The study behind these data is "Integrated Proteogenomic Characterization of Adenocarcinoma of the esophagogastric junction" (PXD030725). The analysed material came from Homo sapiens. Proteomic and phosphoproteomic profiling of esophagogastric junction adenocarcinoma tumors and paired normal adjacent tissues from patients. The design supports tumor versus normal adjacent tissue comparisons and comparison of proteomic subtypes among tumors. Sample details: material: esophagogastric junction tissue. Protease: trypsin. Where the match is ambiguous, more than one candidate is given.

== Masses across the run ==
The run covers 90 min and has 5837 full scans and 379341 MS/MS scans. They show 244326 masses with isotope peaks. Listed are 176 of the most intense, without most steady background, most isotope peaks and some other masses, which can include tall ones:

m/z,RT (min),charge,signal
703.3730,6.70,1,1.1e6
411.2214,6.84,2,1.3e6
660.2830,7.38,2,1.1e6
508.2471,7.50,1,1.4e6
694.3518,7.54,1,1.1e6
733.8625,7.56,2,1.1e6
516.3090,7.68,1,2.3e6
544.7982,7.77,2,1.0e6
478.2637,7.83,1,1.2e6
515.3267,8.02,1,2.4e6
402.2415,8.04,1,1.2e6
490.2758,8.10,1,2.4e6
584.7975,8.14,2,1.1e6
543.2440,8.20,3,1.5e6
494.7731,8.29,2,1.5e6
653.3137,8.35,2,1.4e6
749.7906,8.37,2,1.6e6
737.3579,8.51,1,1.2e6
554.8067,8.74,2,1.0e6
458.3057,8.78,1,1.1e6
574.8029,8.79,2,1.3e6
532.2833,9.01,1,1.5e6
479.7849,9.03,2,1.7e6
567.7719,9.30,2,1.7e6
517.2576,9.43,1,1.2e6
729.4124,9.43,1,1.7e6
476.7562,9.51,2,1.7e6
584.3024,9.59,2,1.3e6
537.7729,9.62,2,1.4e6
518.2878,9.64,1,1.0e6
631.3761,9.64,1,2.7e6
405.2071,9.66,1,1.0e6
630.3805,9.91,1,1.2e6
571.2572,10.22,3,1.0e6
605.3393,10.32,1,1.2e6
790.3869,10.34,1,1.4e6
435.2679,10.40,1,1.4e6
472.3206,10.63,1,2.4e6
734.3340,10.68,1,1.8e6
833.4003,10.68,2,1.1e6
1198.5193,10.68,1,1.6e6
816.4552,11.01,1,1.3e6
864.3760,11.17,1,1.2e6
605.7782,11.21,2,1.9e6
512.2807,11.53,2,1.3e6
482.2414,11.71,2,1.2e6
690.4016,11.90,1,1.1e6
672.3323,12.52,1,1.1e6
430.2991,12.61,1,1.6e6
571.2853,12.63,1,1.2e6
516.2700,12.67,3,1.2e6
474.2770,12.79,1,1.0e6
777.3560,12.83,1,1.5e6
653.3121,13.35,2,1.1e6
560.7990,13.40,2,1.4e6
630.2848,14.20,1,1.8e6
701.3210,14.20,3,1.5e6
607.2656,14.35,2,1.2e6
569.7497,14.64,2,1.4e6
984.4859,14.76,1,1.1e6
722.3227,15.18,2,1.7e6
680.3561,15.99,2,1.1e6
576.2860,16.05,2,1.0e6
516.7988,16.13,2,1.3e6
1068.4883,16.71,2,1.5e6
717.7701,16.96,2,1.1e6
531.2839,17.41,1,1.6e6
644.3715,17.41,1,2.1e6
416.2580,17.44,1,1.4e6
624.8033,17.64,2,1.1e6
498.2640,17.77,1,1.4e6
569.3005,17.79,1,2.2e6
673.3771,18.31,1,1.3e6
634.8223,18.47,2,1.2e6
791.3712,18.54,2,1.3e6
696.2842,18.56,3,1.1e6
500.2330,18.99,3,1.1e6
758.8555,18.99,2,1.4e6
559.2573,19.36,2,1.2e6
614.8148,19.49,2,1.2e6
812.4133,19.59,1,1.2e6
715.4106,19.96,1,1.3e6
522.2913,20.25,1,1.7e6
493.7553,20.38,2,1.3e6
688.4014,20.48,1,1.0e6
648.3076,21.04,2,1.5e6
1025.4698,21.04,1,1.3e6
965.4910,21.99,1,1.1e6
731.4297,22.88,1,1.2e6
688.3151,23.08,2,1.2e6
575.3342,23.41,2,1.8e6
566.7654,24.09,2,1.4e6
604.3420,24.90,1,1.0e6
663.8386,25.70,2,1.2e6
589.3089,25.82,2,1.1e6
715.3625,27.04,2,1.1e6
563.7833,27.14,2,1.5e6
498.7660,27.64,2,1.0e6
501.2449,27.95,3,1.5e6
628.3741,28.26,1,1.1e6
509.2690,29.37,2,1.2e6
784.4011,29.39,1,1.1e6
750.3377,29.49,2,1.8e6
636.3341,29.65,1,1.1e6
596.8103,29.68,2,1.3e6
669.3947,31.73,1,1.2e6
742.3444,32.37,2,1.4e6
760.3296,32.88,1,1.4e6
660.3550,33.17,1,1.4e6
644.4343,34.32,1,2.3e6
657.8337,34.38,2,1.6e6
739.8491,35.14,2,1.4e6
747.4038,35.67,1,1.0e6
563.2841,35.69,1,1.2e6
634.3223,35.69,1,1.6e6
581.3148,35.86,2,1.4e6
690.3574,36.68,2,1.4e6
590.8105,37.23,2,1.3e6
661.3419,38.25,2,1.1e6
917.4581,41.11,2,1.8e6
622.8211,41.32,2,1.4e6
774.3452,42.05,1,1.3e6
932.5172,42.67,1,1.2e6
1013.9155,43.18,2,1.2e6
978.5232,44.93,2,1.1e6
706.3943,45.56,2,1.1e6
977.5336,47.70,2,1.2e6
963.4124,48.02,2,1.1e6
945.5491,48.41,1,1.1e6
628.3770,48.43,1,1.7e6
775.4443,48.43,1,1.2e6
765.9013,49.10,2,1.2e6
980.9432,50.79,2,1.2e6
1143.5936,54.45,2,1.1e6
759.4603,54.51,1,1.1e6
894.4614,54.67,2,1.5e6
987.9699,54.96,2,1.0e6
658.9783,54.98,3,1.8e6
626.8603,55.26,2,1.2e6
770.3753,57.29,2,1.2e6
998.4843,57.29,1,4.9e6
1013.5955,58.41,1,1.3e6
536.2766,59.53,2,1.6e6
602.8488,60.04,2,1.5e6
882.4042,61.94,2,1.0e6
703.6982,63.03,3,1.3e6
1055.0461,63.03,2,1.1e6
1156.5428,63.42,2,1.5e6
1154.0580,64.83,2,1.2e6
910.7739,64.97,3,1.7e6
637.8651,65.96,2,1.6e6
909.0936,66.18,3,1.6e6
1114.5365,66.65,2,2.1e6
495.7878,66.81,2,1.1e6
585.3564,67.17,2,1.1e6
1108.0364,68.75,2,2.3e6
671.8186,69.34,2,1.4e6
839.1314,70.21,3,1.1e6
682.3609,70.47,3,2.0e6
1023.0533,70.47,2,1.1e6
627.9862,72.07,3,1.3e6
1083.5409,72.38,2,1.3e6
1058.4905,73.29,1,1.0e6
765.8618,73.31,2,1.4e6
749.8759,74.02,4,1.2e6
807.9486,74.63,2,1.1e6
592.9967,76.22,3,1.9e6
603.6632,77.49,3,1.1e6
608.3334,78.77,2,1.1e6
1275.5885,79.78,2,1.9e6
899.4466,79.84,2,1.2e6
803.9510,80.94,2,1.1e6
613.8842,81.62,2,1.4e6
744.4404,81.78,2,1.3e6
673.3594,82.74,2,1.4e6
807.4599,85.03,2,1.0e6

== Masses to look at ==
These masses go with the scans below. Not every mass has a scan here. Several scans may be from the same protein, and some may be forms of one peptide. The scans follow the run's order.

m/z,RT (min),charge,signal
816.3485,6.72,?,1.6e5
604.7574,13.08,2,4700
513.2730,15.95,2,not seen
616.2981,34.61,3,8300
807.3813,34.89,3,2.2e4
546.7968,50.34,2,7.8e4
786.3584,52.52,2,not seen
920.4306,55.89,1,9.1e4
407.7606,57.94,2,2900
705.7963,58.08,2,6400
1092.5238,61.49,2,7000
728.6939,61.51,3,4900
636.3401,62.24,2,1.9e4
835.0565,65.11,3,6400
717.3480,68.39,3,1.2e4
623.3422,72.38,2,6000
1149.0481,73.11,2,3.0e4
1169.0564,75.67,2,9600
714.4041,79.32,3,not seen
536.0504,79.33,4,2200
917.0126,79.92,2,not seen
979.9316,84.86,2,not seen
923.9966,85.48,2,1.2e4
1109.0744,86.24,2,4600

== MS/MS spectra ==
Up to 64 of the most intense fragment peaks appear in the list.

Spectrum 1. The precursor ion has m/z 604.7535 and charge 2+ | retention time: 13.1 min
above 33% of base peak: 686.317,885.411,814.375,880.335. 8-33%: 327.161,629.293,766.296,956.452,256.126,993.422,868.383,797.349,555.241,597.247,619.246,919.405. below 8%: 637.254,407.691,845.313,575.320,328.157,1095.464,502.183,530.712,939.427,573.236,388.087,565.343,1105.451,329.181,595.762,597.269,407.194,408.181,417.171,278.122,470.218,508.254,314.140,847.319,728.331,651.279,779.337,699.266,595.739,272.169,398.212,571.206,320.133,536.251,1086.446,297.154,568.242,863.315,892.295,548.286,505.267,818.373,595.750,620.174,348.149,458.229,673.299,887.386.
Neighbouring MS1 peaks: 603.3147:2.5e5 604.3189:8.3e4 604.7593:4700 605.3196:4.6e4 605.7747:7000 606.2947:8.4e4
Proposed peptide: NTLNEDDMEK (99%)
Protein: HEAT repeat-containing protein 5B (HEATR5B, Q9P2D3)
Annotation: 329.181 b3+, 407.194 y3+, 555.241 b5-NH3+, 595.750 p-H2O++, 619.246 y5-H2O+, 637.254 y5+, 766.296 y6+, 863.315 y7-NH3+, 880.335 y7+, 993.422 y8+

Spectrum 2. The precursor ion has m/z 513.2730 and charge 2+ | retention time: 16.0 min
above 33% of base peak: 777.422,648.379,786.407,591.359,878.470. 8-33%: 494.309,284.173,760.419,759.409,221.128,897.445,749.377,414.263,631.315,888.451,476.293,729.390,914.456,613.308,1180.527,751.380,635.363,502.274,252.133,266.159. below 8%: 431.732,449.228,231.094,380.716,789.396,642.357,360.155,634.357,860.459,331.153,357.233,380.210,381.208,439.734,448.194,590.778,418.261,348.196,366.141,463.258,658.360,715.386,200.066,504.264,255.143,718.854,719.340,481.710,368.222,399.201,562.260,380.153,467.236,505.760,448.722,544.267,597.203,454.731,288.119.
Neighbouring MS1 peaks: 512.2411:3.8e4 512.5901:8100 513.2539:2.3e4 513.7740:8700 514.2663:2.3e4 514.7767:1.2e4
Proposed peptide: FTEGPPLHK (99%)
Protein: Matrix metalloproteinase-9 (MMP9, P14780)
Annotation: 221.128 a2+, 252.133 int. GPP, 266.159 y2-H2O+, 284.173 y2+, 288.119 int. TEG, 360.155 b3-H2O+, 380.210 y7-H2O++, 439.734 y8++, 476.293 y4-H2O+, 494.309 y4+, 504.264 p-H2O++, 591.359 y5+, 648.379 y6+, 759.409 y7-H2O+, 777.422 y7+, 860.459 y8-H2O+, 878.470 y8+

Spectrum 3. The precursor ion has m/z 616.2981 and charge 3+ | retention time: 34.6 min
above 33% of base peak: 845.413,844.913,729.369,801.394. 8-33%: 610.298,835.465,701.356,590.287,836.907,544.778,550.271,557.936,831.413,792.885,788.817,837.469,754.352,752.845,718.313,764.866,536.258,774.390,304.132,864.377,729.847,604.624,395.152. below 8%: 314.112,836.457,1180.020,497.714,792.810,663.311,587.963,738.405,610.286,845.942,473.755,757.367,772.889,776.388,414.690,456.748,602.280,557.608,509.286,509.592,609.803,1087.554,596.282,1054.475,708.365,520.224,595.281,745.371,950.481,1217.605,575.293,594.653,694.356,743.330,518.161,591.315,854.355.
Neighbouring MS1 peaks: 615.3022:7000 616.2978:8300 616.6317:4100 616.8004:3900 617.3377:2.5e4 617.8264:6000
Proposed peptide: SASGSGALEHDPSSIYLR (99%)
Protein: HEAT repeat-containing protein 5B (HEATR5B, Q9P2D3)
Annotation: 497.714 b11-H2O++, 610.298 p-H2O+++, 729.369 y13++, 738.405 y6+, 772.889 y14++, 792.885 y15-NH3++, 801.394 y15++, 835.465 y7+, 836.907 b17++, 844.913 y16++, 845.413 y16++ isotope, 950.481 y8+, 1087.554 y9+

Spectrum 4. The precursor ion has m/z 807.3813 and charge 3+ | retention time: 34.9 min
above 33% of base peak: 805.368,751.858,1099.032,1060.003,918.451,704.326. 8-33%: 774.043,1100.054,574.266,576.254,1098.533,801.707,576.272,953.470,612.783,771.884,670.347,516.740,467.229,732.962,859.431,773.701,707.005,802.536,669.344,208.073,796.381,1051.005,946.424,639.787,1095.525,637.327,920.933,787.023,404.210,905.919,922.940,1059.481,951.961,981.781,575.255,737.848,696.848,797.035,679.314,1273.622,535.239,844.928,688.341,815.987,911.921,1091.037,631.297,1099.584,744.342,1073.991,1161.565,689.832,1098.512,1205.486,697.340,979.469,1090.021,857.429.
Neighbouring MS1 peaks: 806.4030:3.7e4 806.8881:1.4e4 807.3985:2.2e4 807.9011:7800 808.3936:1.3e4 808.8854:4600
Proposed peptide: SHPPLHEYADLNQLTQGDQEK (90%)
Protein: Transforming growth factor-beta receptor-associated protein 1 (TGFBRAP1, Q8WUH2)
Annotation: 404.210 y3+, 516.740 b9++, 574.266 b10++, 576.254 y5+, 637.327 y11++, 669.344 b6+, 679.314 b12-NH3++, 704.326 y6+, 751.858 b13++, 801.707 p-NH3+++, 805.368 y7+, 918.451 y8+, 922.940 b16++, 1090.021 y19-NH3++, 1098.533 y19++, 1273.622 y11+

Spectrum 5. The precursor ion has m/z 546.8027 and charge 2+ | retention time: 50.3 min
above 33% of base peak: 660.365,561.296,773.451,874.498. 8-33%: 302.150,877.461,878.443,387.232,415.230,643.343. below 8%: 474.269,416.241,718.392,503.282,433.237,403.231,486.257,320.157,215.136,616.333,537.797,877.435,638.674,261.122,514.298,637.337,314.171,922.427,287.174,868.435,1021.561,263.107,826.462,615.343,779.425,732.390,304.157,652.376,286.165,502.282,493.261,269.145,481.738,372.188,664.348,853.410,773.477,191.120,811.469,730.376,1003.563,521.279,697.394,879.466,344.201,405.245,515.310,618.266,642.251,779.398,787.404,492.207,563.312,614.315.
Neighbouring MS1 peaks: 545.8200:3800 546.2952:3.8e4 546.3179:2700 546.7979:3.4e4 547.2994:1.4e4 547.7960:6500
Proposed peptide: AFTLVSAVER (99%)
Protein: Transforming growth factor-beta receptor-associated protein 1 (TGFBRAP1, Q8WUH2)
Annotation: 191.120 a2+, 215.136 int. TL, 302.150 b3-H2O+, 304.157 y2+, 320.157 b3+, 387.232 y7++, 403.231 y3+, 405.245 a4+, 415.230 b4-H2O+, 433.237 b4+, 474.269 y4+, 502.282 y9-H2O++, 514.298 b5-H2O+, 537.797 p-H2O++, 561.296 y5+, 643.343 y6-NH3+, 660.365 y6+, 773.451 y7+, 874.498 y8+, 1003.563 y9-H2O+, 1021.561 y9+

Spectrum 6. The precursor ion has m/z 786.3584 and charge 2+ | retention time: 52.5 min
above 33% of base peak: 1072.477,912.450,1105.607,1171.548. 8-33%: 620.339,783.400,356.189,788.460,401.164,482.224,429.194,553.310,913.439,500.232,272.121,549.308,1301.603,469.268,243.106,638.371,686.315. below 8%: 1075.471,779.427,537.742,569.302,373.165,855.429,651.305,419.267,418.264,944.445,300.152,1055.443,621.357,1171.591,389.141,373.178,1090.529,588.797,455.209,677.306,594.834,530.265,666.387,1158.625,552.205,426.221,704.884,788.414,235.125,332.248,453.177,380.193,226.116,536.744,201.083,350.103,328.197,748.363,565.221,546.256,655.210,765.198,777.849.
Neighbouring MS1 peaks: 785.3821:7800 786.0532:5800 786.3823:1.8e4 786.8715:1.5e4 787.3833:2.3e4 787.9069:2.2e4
Proposed peptide: EAAEVC(+57.02)EYAMSLAK (99%)
Protein: HEAT repeat-containing protein 5B (HEATR5B, Q9P2D3)
Annotation: 201.083 b2+, 272.121 b3+, 300.152 int. AEV, 401.164 b4+, 418.264 y4+, 453.177 int. YAMS, 482.224 b5-H2O+, 500.232 b5+, 536.744 y9++, 549.308 y5+, 620.339 y6+, 677.306 y12-H2O++, 686.315 y12++, 777.849 p-NH3++, 783.400 y7+, 912.450 y8+, 1055.443 y9-NH3+, 1072.477 y9+, 1171.548 y10+

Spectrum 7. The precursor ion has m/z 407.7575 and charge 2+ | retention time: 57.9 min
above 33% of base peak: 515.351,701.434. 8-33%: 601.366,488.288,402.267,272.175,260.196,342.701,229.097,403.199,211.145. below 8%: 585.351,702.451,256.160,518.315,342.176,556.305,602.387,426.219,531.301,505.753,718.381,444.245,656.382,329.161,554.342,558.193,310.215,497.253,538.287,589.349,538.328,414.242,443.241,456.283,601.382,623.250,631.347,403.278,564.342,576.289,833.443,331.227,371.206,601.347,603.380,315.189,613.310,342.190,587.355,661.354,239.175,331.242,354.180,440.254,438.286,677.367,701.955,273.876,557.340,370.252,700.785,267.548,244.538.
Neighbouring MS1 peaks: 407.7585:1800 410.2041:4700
Proposed peptide: LWLAALK (85%)
Protein: HEAT repeat-containing protein 5B (HEATR5B, Q9P2D3)
Annotation: 260.196 y2+, 272.175 a2+, 331.227 y3+, 342.701 y6-NH3++, 371.206 int. WLA, 402.267 y4+, 515.351 y5+, 701.434 y6+

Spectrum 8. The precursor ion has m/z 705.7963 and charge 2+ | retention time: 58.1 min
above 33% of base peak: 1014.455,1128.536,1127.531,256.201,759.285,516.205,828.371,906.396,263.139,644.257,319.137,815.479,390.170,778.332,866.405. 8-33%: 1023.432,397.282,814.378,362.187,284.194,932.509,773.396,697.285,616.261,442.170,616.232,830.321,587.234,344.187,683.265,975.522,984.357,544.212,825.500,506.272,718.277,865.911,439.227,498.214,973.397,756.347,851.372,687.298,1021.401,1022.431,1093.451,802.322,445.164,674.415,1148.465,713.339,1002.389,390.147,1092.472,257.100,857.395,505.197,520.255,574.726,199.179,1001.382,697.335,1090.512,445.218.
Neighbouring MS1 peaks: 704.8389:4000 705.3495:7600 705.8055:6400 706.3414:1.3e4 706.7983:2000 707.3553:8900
Proposed peptide: FGNADGAAC(+57.02)HFPF (99%)
Protein: Matrix metalloproteinase-9 (MMP9, P14780)
Annotation: 263.139 y2+, 319.137 b3+, 390.170 b4+, 445.164 int. C(+57.02)HF, 505.197 b5+, 544.212 b6-H2O+, 574.726 b11++, 616.232 b7-NH3+, 697.285 p-NH3++, 778.332 y6+, 906.396 y8+, 984.357 b10-NH3+, 1001.382 b10+, 1002.389 b10+ isotope, 1021.401 y9+, 1092.472 y10+, 1148.465 b11+

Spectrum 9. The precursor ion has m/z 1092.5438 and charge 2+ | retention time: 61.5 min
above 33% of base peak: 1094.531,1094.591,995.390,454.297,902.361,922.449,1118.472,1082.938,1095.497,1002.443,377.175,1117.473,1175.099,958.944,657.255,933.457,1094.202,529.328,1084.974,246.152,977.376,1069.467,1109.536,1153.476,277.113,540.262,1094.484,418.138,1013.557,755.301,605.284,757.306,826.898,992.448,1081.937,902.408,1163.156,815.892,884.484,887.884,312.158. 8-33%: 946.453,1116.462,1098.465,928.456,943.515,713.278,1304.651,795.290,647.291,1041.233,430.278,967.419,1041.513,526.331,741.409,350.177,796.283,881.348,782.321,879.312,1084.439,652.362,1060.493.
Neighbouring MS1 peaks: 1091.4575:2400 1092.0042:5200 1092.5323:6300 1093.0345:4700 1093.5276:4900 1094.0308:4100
Proposed peptide: IINLC(+57.02)ENADQAHFDLALAR (90%)
Protein: HEAT repeat-containing protein 5B (HEATR5B, Q9P2D3)
Annotation: 246.152 y2+, 430.278 y4+, 454.297 b4+, 526.331 y5-NH3+, 922.449 y16++, 928.456 b8+, 1013.557 y9+

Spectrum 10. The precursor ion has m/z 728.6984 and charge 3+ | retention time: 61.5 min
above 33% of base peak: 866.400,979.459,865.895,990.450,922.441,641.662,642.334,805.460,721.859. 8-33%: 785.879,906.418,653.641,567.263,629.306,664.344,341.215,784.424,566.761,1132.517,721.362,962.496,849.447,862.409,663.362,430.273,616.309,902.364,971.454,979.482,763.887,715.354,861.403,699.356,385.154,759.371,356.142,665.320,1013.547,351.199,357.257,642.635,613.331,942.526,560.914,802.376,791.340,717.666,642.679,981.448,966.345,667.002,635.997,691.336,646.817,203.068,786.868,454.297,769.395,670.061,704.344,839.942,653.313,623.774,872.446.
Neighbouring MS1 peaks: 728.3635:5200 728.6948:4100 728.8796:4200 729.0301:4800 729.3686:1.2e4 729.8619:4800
Same neutral mass as scan 9, in a different charge state and at about the same time. Shared peaks include that scan's b4+, y4+, y9+ and y16++.
Proposed peptide: IINLC(+57.02)ENADQAHFDLALAR (99%)
Protein: HEAT repeat-containing protein 5B (HEATR5B, Q9P2D3)
Annotation: 341.215 b3+, 430.273 y4+, 454.297 b4+, 664.344 y12++, 721.362 y13++, 721.859 y13++ isotope, 785.879 y14++, 805.460 y7+, 865.895 y15++, 866.400 y15++ isotope, 922.441 y16++, 942.526 y8+, 979.459 y17++, 1013.547 y9+

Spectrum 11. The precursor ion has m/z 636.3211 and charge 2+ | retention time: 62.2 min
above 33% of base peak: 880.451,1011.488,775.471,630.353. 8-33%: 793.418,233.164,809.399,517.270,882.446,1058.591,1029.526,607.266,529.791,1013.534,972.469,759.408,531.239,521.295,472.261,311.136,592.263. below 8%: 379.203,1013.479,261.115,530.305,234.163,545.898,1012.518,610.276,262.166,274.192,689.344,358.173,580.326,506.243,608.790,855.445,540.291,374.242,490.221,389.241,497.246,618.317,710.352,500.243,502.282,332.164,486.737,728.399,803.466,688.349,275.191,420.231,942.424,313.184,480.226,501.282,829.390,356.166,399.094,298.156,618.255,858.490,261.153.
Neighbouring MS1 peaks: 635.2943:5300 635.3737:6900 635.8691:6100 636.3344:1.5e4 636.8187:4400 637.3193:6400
Proposed peptide: FLMSYLNEVR (99%)
Protein: Transforming growth factor-beta receptor-associated protein 1 (TGFBRAP1, Q8WUH2)
Annotation: 233.164 a2+, 332.164 int. LMS, 497.246 y8-H2O++, 500.243 y4-NH3+, 506.243 y8++, 517.270 y4+, 630.353 y5+, 793.418 y6+, 880.451 y7+, 1011.488 y8+

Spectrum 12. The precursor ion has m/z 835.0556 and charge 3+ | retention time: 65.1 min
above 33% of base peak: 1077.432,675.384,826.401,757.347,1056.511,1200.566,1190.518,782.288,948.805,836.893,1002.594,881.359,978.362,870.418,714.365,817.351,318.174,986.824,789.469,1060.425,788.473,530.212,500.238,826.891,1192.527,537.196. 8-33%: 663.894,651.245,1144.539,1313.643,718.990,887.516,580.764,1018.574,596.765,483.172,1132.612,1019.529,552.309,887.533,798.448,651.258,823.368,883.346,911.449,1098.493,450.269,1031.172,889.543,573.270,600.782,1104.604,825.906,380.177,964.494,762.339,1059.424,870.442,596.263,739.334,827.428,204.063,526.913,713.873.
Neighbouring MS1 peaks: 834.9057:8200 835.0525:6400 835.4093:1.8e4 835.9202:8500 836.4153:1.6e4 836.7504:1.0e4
Proposed peptide: SLC(+57.02)HYDDSVLLGSWLQETDHK (90%)
Protein: HEAT repeat-containing protein 5B (HEATR5B, Q9P2D3)
Annotation: 530.212 b9-H2O++, 600.782 y10++, 713.873 y12++, 739.334 y6-H2O+, 757.347 y6+, 870.442 y7+, 978.362 b8+, 1056.511 y8+, 1059.424 b9-H2O+, 1077.432 b9+, 1190.518 b10+, 1200.566 y10+, 1313.643 y11+

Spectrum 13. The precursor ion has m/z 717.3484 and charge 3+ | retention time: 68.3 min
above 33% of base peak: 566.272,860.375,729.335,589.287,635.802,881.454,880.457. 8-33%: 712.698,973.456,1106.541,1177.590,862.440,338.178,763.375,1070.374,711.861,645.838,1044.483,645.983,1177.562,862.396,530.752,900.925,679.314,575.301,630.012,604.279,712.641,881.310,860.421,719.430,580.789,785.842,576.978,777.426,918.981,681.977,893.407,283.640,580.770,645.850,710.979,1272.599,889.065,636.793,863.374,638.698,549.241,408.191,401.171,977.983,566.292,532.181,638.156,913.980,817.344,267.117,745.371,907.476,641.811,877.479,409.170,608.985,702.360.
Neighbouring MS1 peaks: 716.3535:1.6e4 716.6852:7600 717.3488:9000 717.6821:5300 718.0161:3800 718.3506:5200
Proposed peptide: ALGLDHSSVPEALMYPMYR (90%)
Protein: Matrix metalloproteinase-9 (MMP9, P14780)
Annotation: 283.640 y4++, 338.178 y2+, 408.191 int. LMY, 549.241 y4-NH3+, 566.272 y4+, 589.287 b12++, 635.802 y10++, 645.838 b13++, 702.360 b14-H2O++, 729.335 y5+, 763.375 b8-H2O+, 860.375 y6+, 862.440 b9-H2O+, 880.457 b9+, 881.454 b9+ isotope, 973.456 y7+, 1044.483 y8+, 1106.541 b11+, 1177.590 b12+

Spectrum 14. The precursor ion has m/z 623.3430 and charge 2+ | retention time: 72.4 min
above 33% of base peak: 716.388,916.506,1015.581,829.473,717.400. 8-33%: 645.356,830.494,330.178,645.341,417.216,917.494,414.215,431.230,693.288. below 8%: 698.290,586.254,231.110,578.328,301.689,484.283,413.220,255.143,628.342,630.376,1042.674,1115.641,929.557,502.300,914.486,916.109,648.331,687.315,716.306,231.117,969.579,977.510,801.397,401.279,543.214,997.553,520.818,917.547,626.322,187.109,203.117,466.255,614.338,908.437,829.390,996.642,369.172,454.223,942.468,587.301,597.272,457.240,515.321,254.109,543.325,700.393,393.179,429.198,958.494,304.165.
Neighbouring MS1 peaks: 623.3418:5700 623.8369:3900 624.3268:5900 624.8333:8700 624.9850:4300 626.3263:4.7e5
Proposed peptide: MVVSIAEDLLR (99%)
Protein: HEAT repeat-containing protein 5B (HEATR5B, Q9P2D3)
Annotation: 187.109 int. VS, 231.117 b2+, 401.279 y3+, 417.216 b4+, 429.198 int. IAED, 614.338 p-H2O++, 628.342 y5-NH3+, 645.356 y5+, 716.388 y6+, 829.473 y7+, 916.506 y8+, 958.494 b9+, 997.553 y9-H2O+, 1015.581 y9+

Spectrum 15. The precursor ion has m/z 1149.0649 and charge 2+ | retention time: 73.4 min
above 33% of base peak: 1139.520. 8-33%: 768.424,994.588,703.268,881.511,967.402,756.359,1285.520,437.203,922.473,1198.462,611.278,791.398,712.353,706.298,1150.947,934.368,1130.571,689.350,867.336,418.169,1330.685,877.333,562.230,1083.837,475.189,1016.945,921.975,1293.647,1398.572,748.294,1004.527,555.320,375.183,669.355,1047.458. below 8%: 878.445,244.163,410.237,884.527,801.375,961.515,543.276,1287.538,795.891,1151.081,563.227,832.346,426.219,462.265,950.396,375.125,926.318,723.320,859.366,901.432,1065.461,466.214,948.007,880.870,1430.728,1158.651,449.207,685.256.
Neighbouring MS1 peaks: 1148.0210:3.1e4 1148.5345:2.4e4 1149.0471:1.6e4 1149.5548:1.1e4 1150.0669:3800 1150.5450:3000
Proposed peptide: none found

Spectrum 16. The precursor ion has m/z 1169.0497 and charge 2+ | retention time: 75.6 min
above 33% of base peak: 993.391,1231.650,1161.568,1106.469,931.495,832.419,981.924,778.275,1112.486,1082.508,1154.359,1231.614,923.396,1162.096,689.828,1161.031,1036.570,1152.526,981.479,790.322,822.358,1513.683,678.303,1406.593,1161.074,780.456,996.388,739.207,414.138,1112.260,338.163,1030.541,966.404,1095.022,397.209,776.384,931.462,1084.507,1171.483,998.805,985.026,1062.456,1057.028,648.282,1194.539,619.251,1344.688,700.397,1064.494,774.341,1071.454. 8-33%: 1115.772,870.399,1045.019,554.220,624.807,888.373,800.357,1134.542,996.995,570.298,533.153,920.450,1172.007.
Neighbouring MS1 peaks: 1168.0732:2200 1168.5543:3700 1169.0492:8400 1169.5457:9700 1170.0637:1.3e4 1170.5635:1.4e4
Proposed peptide: AC(+57.02)QVC(+57.02)STWIGSGVVSDLNDLR (90%)
Protein: HEAT repeat-containing protein 5B (HEATR5B, Q9P2D3)
Annotation: 832.419 y7+, 931.495 y8+, 993.391 b8+, 1030.541 y9+, 1045.019 y19-NH3++, 1106.469 b9+, 1231.614 y12+, 1344.688 y13+, 1406.593 b13+

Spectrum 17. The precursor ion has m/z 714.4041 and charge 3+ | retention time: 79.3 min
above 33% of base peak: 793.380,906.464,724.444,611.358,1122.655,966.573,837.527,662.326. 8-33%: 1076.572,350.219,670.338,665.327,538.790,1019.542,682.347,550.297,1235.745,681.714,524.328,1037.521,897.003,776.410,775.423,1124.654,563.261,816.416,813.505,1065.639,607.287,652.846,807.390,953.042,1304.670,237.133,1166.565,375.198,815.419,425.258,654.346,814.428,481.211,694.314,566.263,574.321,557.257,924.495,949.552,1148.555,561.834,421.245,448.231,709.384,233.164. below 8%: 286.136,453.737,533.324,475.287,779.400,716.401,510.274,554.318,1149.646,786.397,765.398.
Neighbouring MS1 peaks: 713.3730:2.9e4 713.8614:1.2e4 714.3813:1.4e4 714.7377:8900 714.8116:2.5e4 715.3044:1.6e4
Proposed peptide: VHIAEDQLIGVELLSVLHR (99%)
Protein: HEAT repeat-containing protein 5B (HEATR5B, Q9P2D3)
Annotation: 237.133 b2+, 286.136 int. GVE, 350.219 b3+, 425.258 y3+, 453.737 b8++, 510.274 b9++, 524.328 y4+, 533.324 y9++, 538.790 b10++, 550.297 b5+, 561.834 y10++, 611.358 y5+, 652.846 b12++, 665.327 b6+, 709.384 b13++, 724.444 y6+, 793.380 b7+, 837.527 y7+, 906.464 b8+, 949.552 y8-NH3+, 953.042 y17++, 966.573 y8+, 1019.542 b9+, 1065.639 y9+, 1076.572 b10+, 1122.655 y10+, 1235.745 y11+, 1304.670 b12+

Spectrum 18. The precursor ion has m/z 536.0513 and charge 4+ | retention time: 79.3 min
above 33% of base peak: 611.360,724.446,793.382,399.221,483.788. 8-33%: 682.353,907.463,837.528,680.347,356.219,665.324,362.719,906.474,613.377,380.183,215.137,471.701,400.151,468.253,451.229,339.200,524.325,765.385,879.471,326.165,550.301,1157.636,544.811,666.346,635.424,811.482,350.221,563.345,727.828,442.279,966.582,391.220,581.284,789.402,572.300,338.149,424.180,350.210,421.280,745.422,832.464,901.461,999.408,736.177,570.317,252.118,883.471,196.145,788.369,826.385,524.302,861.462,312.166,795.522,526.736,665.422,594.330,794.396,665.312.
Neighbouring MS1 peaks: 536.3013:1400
The same neutral mass as scan 17, at another charge and at about the same time. The peaks in common include scan 17's b6+, b7+, b8+, y4+, y5+, y6+, y7+ and y8+.
Proposed peptide: VHIAEDQLIGVELLSVLHR (99%)
Protein: HEAT repeat-containing protein 5B (HEATR5B, Q9P2D3)
Annotation: 350.221 b3+, 356.219 int. ELL, 399.221 int. IGVE, 451.229 int. HIAE, 483.788 y8++, 524.325 y4+, 550.301 b5+, 594.330 y5-NH3+, 611.360 y5+, 665.324 b6+, 724.446 y6+, 765.385 a7+, 793.382 b7+, 837.528 y7+, 906.474 b8+, 966.582 y8+, 1157.636 b11-H2O+

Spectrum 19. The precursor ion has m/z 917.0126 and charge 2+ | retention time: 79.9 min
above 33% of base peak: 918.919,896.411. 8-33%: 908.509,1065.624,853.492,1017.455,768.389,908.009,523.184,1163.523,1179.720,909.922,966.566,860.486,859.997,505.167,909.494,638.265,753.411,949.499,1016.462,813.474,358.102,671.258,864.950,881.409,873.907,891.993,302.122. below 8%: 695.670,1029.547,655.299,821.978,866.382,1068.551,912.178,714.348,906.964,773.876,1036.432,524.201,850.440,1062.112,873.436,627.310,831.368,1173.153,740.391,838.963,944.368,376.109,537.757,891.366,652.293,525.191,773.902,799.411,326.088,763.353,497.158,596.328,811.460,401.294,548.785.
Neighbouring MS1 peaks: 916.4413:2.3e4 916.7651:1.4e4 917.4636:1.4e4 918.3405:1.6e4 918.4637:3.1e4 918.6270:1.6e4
Proposed peptide: NPTNDLLVLHLSDLIR (90%)
Protein: HEAT repeat-containing protein 5B (HEATR5B, Q9P2D3)
Annotation: 401.294 y3+, 524.201 b5-H2O+, 525.191 b5-NH3+, 627.310 a6+, 655.299 b6+, 740.391 a7+, 768.389 b7+, 811.460 y14++, 850.440 b8-NH3+, 853.492 y7+, 859.997 y15++, 908.009 p-H2O++, 908.509 p-NH3++, 966.566 y8+, 1065.624 y9+

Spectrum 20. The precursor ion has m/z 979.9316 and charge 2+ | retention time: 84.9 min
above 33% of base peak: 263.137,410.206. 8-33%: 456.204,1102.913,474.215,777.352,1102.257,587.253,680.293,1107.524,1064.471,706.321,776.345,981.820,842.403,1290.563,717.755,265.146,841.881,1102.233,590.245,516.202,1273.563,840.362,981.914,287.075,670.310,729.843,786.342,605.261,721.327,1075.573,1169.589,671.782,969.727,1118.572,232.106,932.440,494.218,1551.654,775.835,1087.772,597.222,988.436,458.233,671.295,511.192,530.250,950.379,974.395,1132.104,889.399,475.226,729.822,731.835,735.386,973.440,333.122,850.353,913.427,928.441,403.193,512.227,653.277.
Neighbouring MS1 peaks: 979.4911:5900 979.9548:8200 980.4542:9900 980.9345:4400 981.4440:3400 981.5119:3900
Proposed peptide: ADSTVMGGNSAGELC(+57.02)VFPF (90%)
Protein: Matrix metalloproteinase-9 (MMP9, P14780)
Annotation: 263.137 y2+, 410.206 y3+, 456.204 b5-H2O+, 474.215 b5+, 587.253 b6-H2O+, 605.261 b6+, 974.395 b11-NH3+, 1290.563 b14+

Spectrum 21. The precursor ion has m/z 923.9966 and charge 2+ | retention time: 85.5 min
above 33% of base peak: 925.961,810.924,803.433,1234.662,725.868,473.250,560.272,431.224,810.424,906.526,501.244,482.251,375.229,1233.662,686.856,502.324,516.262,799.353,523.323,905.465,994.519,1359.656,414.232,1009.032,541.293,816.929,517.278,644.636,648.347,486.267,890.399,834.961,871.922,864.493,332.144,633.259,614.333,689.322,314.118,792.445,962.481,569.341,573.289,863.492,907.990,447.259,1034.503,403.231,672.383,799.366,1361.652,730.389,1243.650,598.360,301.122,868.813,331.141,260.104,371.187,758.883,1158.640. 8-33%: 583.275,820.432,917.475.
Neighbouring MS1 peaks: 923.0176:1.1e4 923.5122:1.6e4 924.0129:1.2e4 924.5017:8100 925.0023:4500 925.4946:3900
Proposed peptide: C(+57.02)VAVALPFQLTPFLDR (35%)
Protein: HEAT repeat-containing protein 5B (HEATR5B, Q9P2D3), if the peptide is right
Annotation: 260.104 b2+, 331.141 b3+, 403.231 y3+, 473.250 a5+, 486.267 y8-H2O++, 501.244 b5+, 614.333 b6+, 730.389 y6-H2O+, 834.961 y15-H2O++, 1233.662 y10+, 1234.662 y10+ isotope

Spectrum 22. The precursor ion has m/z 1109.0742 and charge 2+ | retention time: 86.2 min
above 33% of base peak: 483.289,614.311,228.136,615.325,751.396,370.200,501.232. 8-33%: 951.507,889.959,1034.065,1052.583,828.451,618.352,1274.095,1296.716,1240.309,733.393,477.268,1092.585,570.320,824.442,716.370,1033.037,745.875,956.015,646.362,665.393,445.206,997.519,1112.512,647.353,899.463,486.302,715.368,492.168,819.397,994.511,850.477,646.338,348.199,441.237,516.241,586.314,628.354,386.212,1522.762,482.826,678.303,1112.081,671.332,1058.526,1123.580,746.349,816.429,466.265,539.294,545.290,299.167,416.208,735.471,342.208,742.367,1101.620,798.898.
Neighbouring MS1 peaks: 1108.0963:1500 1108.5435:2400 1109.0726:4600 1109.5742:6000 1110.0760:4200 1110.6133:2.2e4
Proposed peptide: NLAALYSIGDTFTVFQTLDK (90%)
Protein: HEAT repeat-containing protein 5B (HEATR5B, Q9P2D3)
Annotation: 228.136 b2+, 299.167 b3+, 466.265 b5-NH3+, 477.268 int. LYSI, 483.289 b5+, 586.314 y5-H2O+, 628.354 b6-H2O+, 646.362 b6+, 715.368 b7-H2O+, 716.370 b7-NH3+, 733.393 b7+, 751.396 y6+, 828.451 b8-H2O+, 850.477 y7+, 951.507 y8+

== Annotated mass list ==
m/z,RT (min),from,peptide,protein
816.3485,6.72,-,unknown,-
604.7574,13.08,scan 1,NTLNEDDMEK,HEATR5B
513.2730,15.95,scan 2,FTEGPPLHK,MMP9
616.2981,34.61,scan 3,SASGSGALEHDPSSIYLR,HEATR5B
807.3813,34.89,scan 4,SHPPLHEYADLNQLTQGDQEK,TGFBRAP1
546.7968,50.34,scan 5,AFTLVSAVER,TGFBRAP1
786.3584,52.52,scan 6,EAAEVC(+57.02)EYAMSLAK,HEATR5B
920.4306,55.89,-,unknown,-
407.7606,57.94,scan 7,LWLAALK,HEATR5B
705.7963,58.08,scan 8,FGNADGAAC(+57.02)HFPF,MMP9
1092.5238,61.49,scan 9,IINLC(+57.02)ENADQAHFDLALAR,HEATR5B
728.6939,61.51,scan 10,IINLC(+57.02)ENADQAHFDLALAR,HEATR5B
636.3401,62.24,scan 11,FLMSYLNEVR,TGFBRAP1
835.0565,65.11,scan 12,SLC(+57.02)HYDDSVLLGSWLQETDHK,HEATR5B
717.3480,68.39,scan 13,ALGLDHSSVPEALMYPMYR,MMP9
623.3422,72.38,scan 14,MVVSIAEDLLR,HEATR5B
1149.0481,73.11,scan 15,unknown,-
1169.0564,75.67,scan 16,AC(+57.02)QVC(+57.02)STWIGSGVVSDLNDLR,HEATR5B
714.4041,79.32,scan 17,VHIAEDQLIGVELLSVLHR,HEATR5B
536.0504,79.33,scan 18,VHIAEDQLIGVELLSVLHR,HEATR5B
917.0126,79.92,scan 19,NPTNDLLVLHLSDLIR,HEATR5B
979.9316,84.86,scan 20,ADSTVMGGNSAGELC(+57.02)VFPF,MMP9
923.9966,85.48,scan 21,C(+57.02)VAVALPFQLTPFLDR (only a guess),"HEATR5B, if the peptide is right"
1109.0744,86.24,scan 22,NLAALYSIGDTFTVFQTLDK,HEATR5B

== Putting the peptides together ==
- Scans 1, 3, 6, 7, 9, 10, 12, 14, 16, 17, 18, 19 and 22: 11 peptides of HEAT repeat-containing protein 5B (HEATR5B, Q9P2D3). These scans cover residues 75-94, 529-539, 716-736, 746-763, 1097-1110, 1258-1276, 1282-1297, 1366-1386, 1483-1489, 1629-1647 and 1681-1690 of its 2071 residues. Scan 21 may belong here too.
- Scans 2, 8, 13 and 20: 4 peptides of Matrix metalloproteinase-9 (MMP9, P14780). These scans cover residues 222-234, 333-351 and 406-433 of its 707 residues.
- Scans 4, 5 and 11: 3 peptides of Transforming growth factor-beta receptor-associated protein 1 (TGFBRAP1, Q8WUH2). These scans cover residues 6-15, 400-420 and 427-436 of its 860 residues.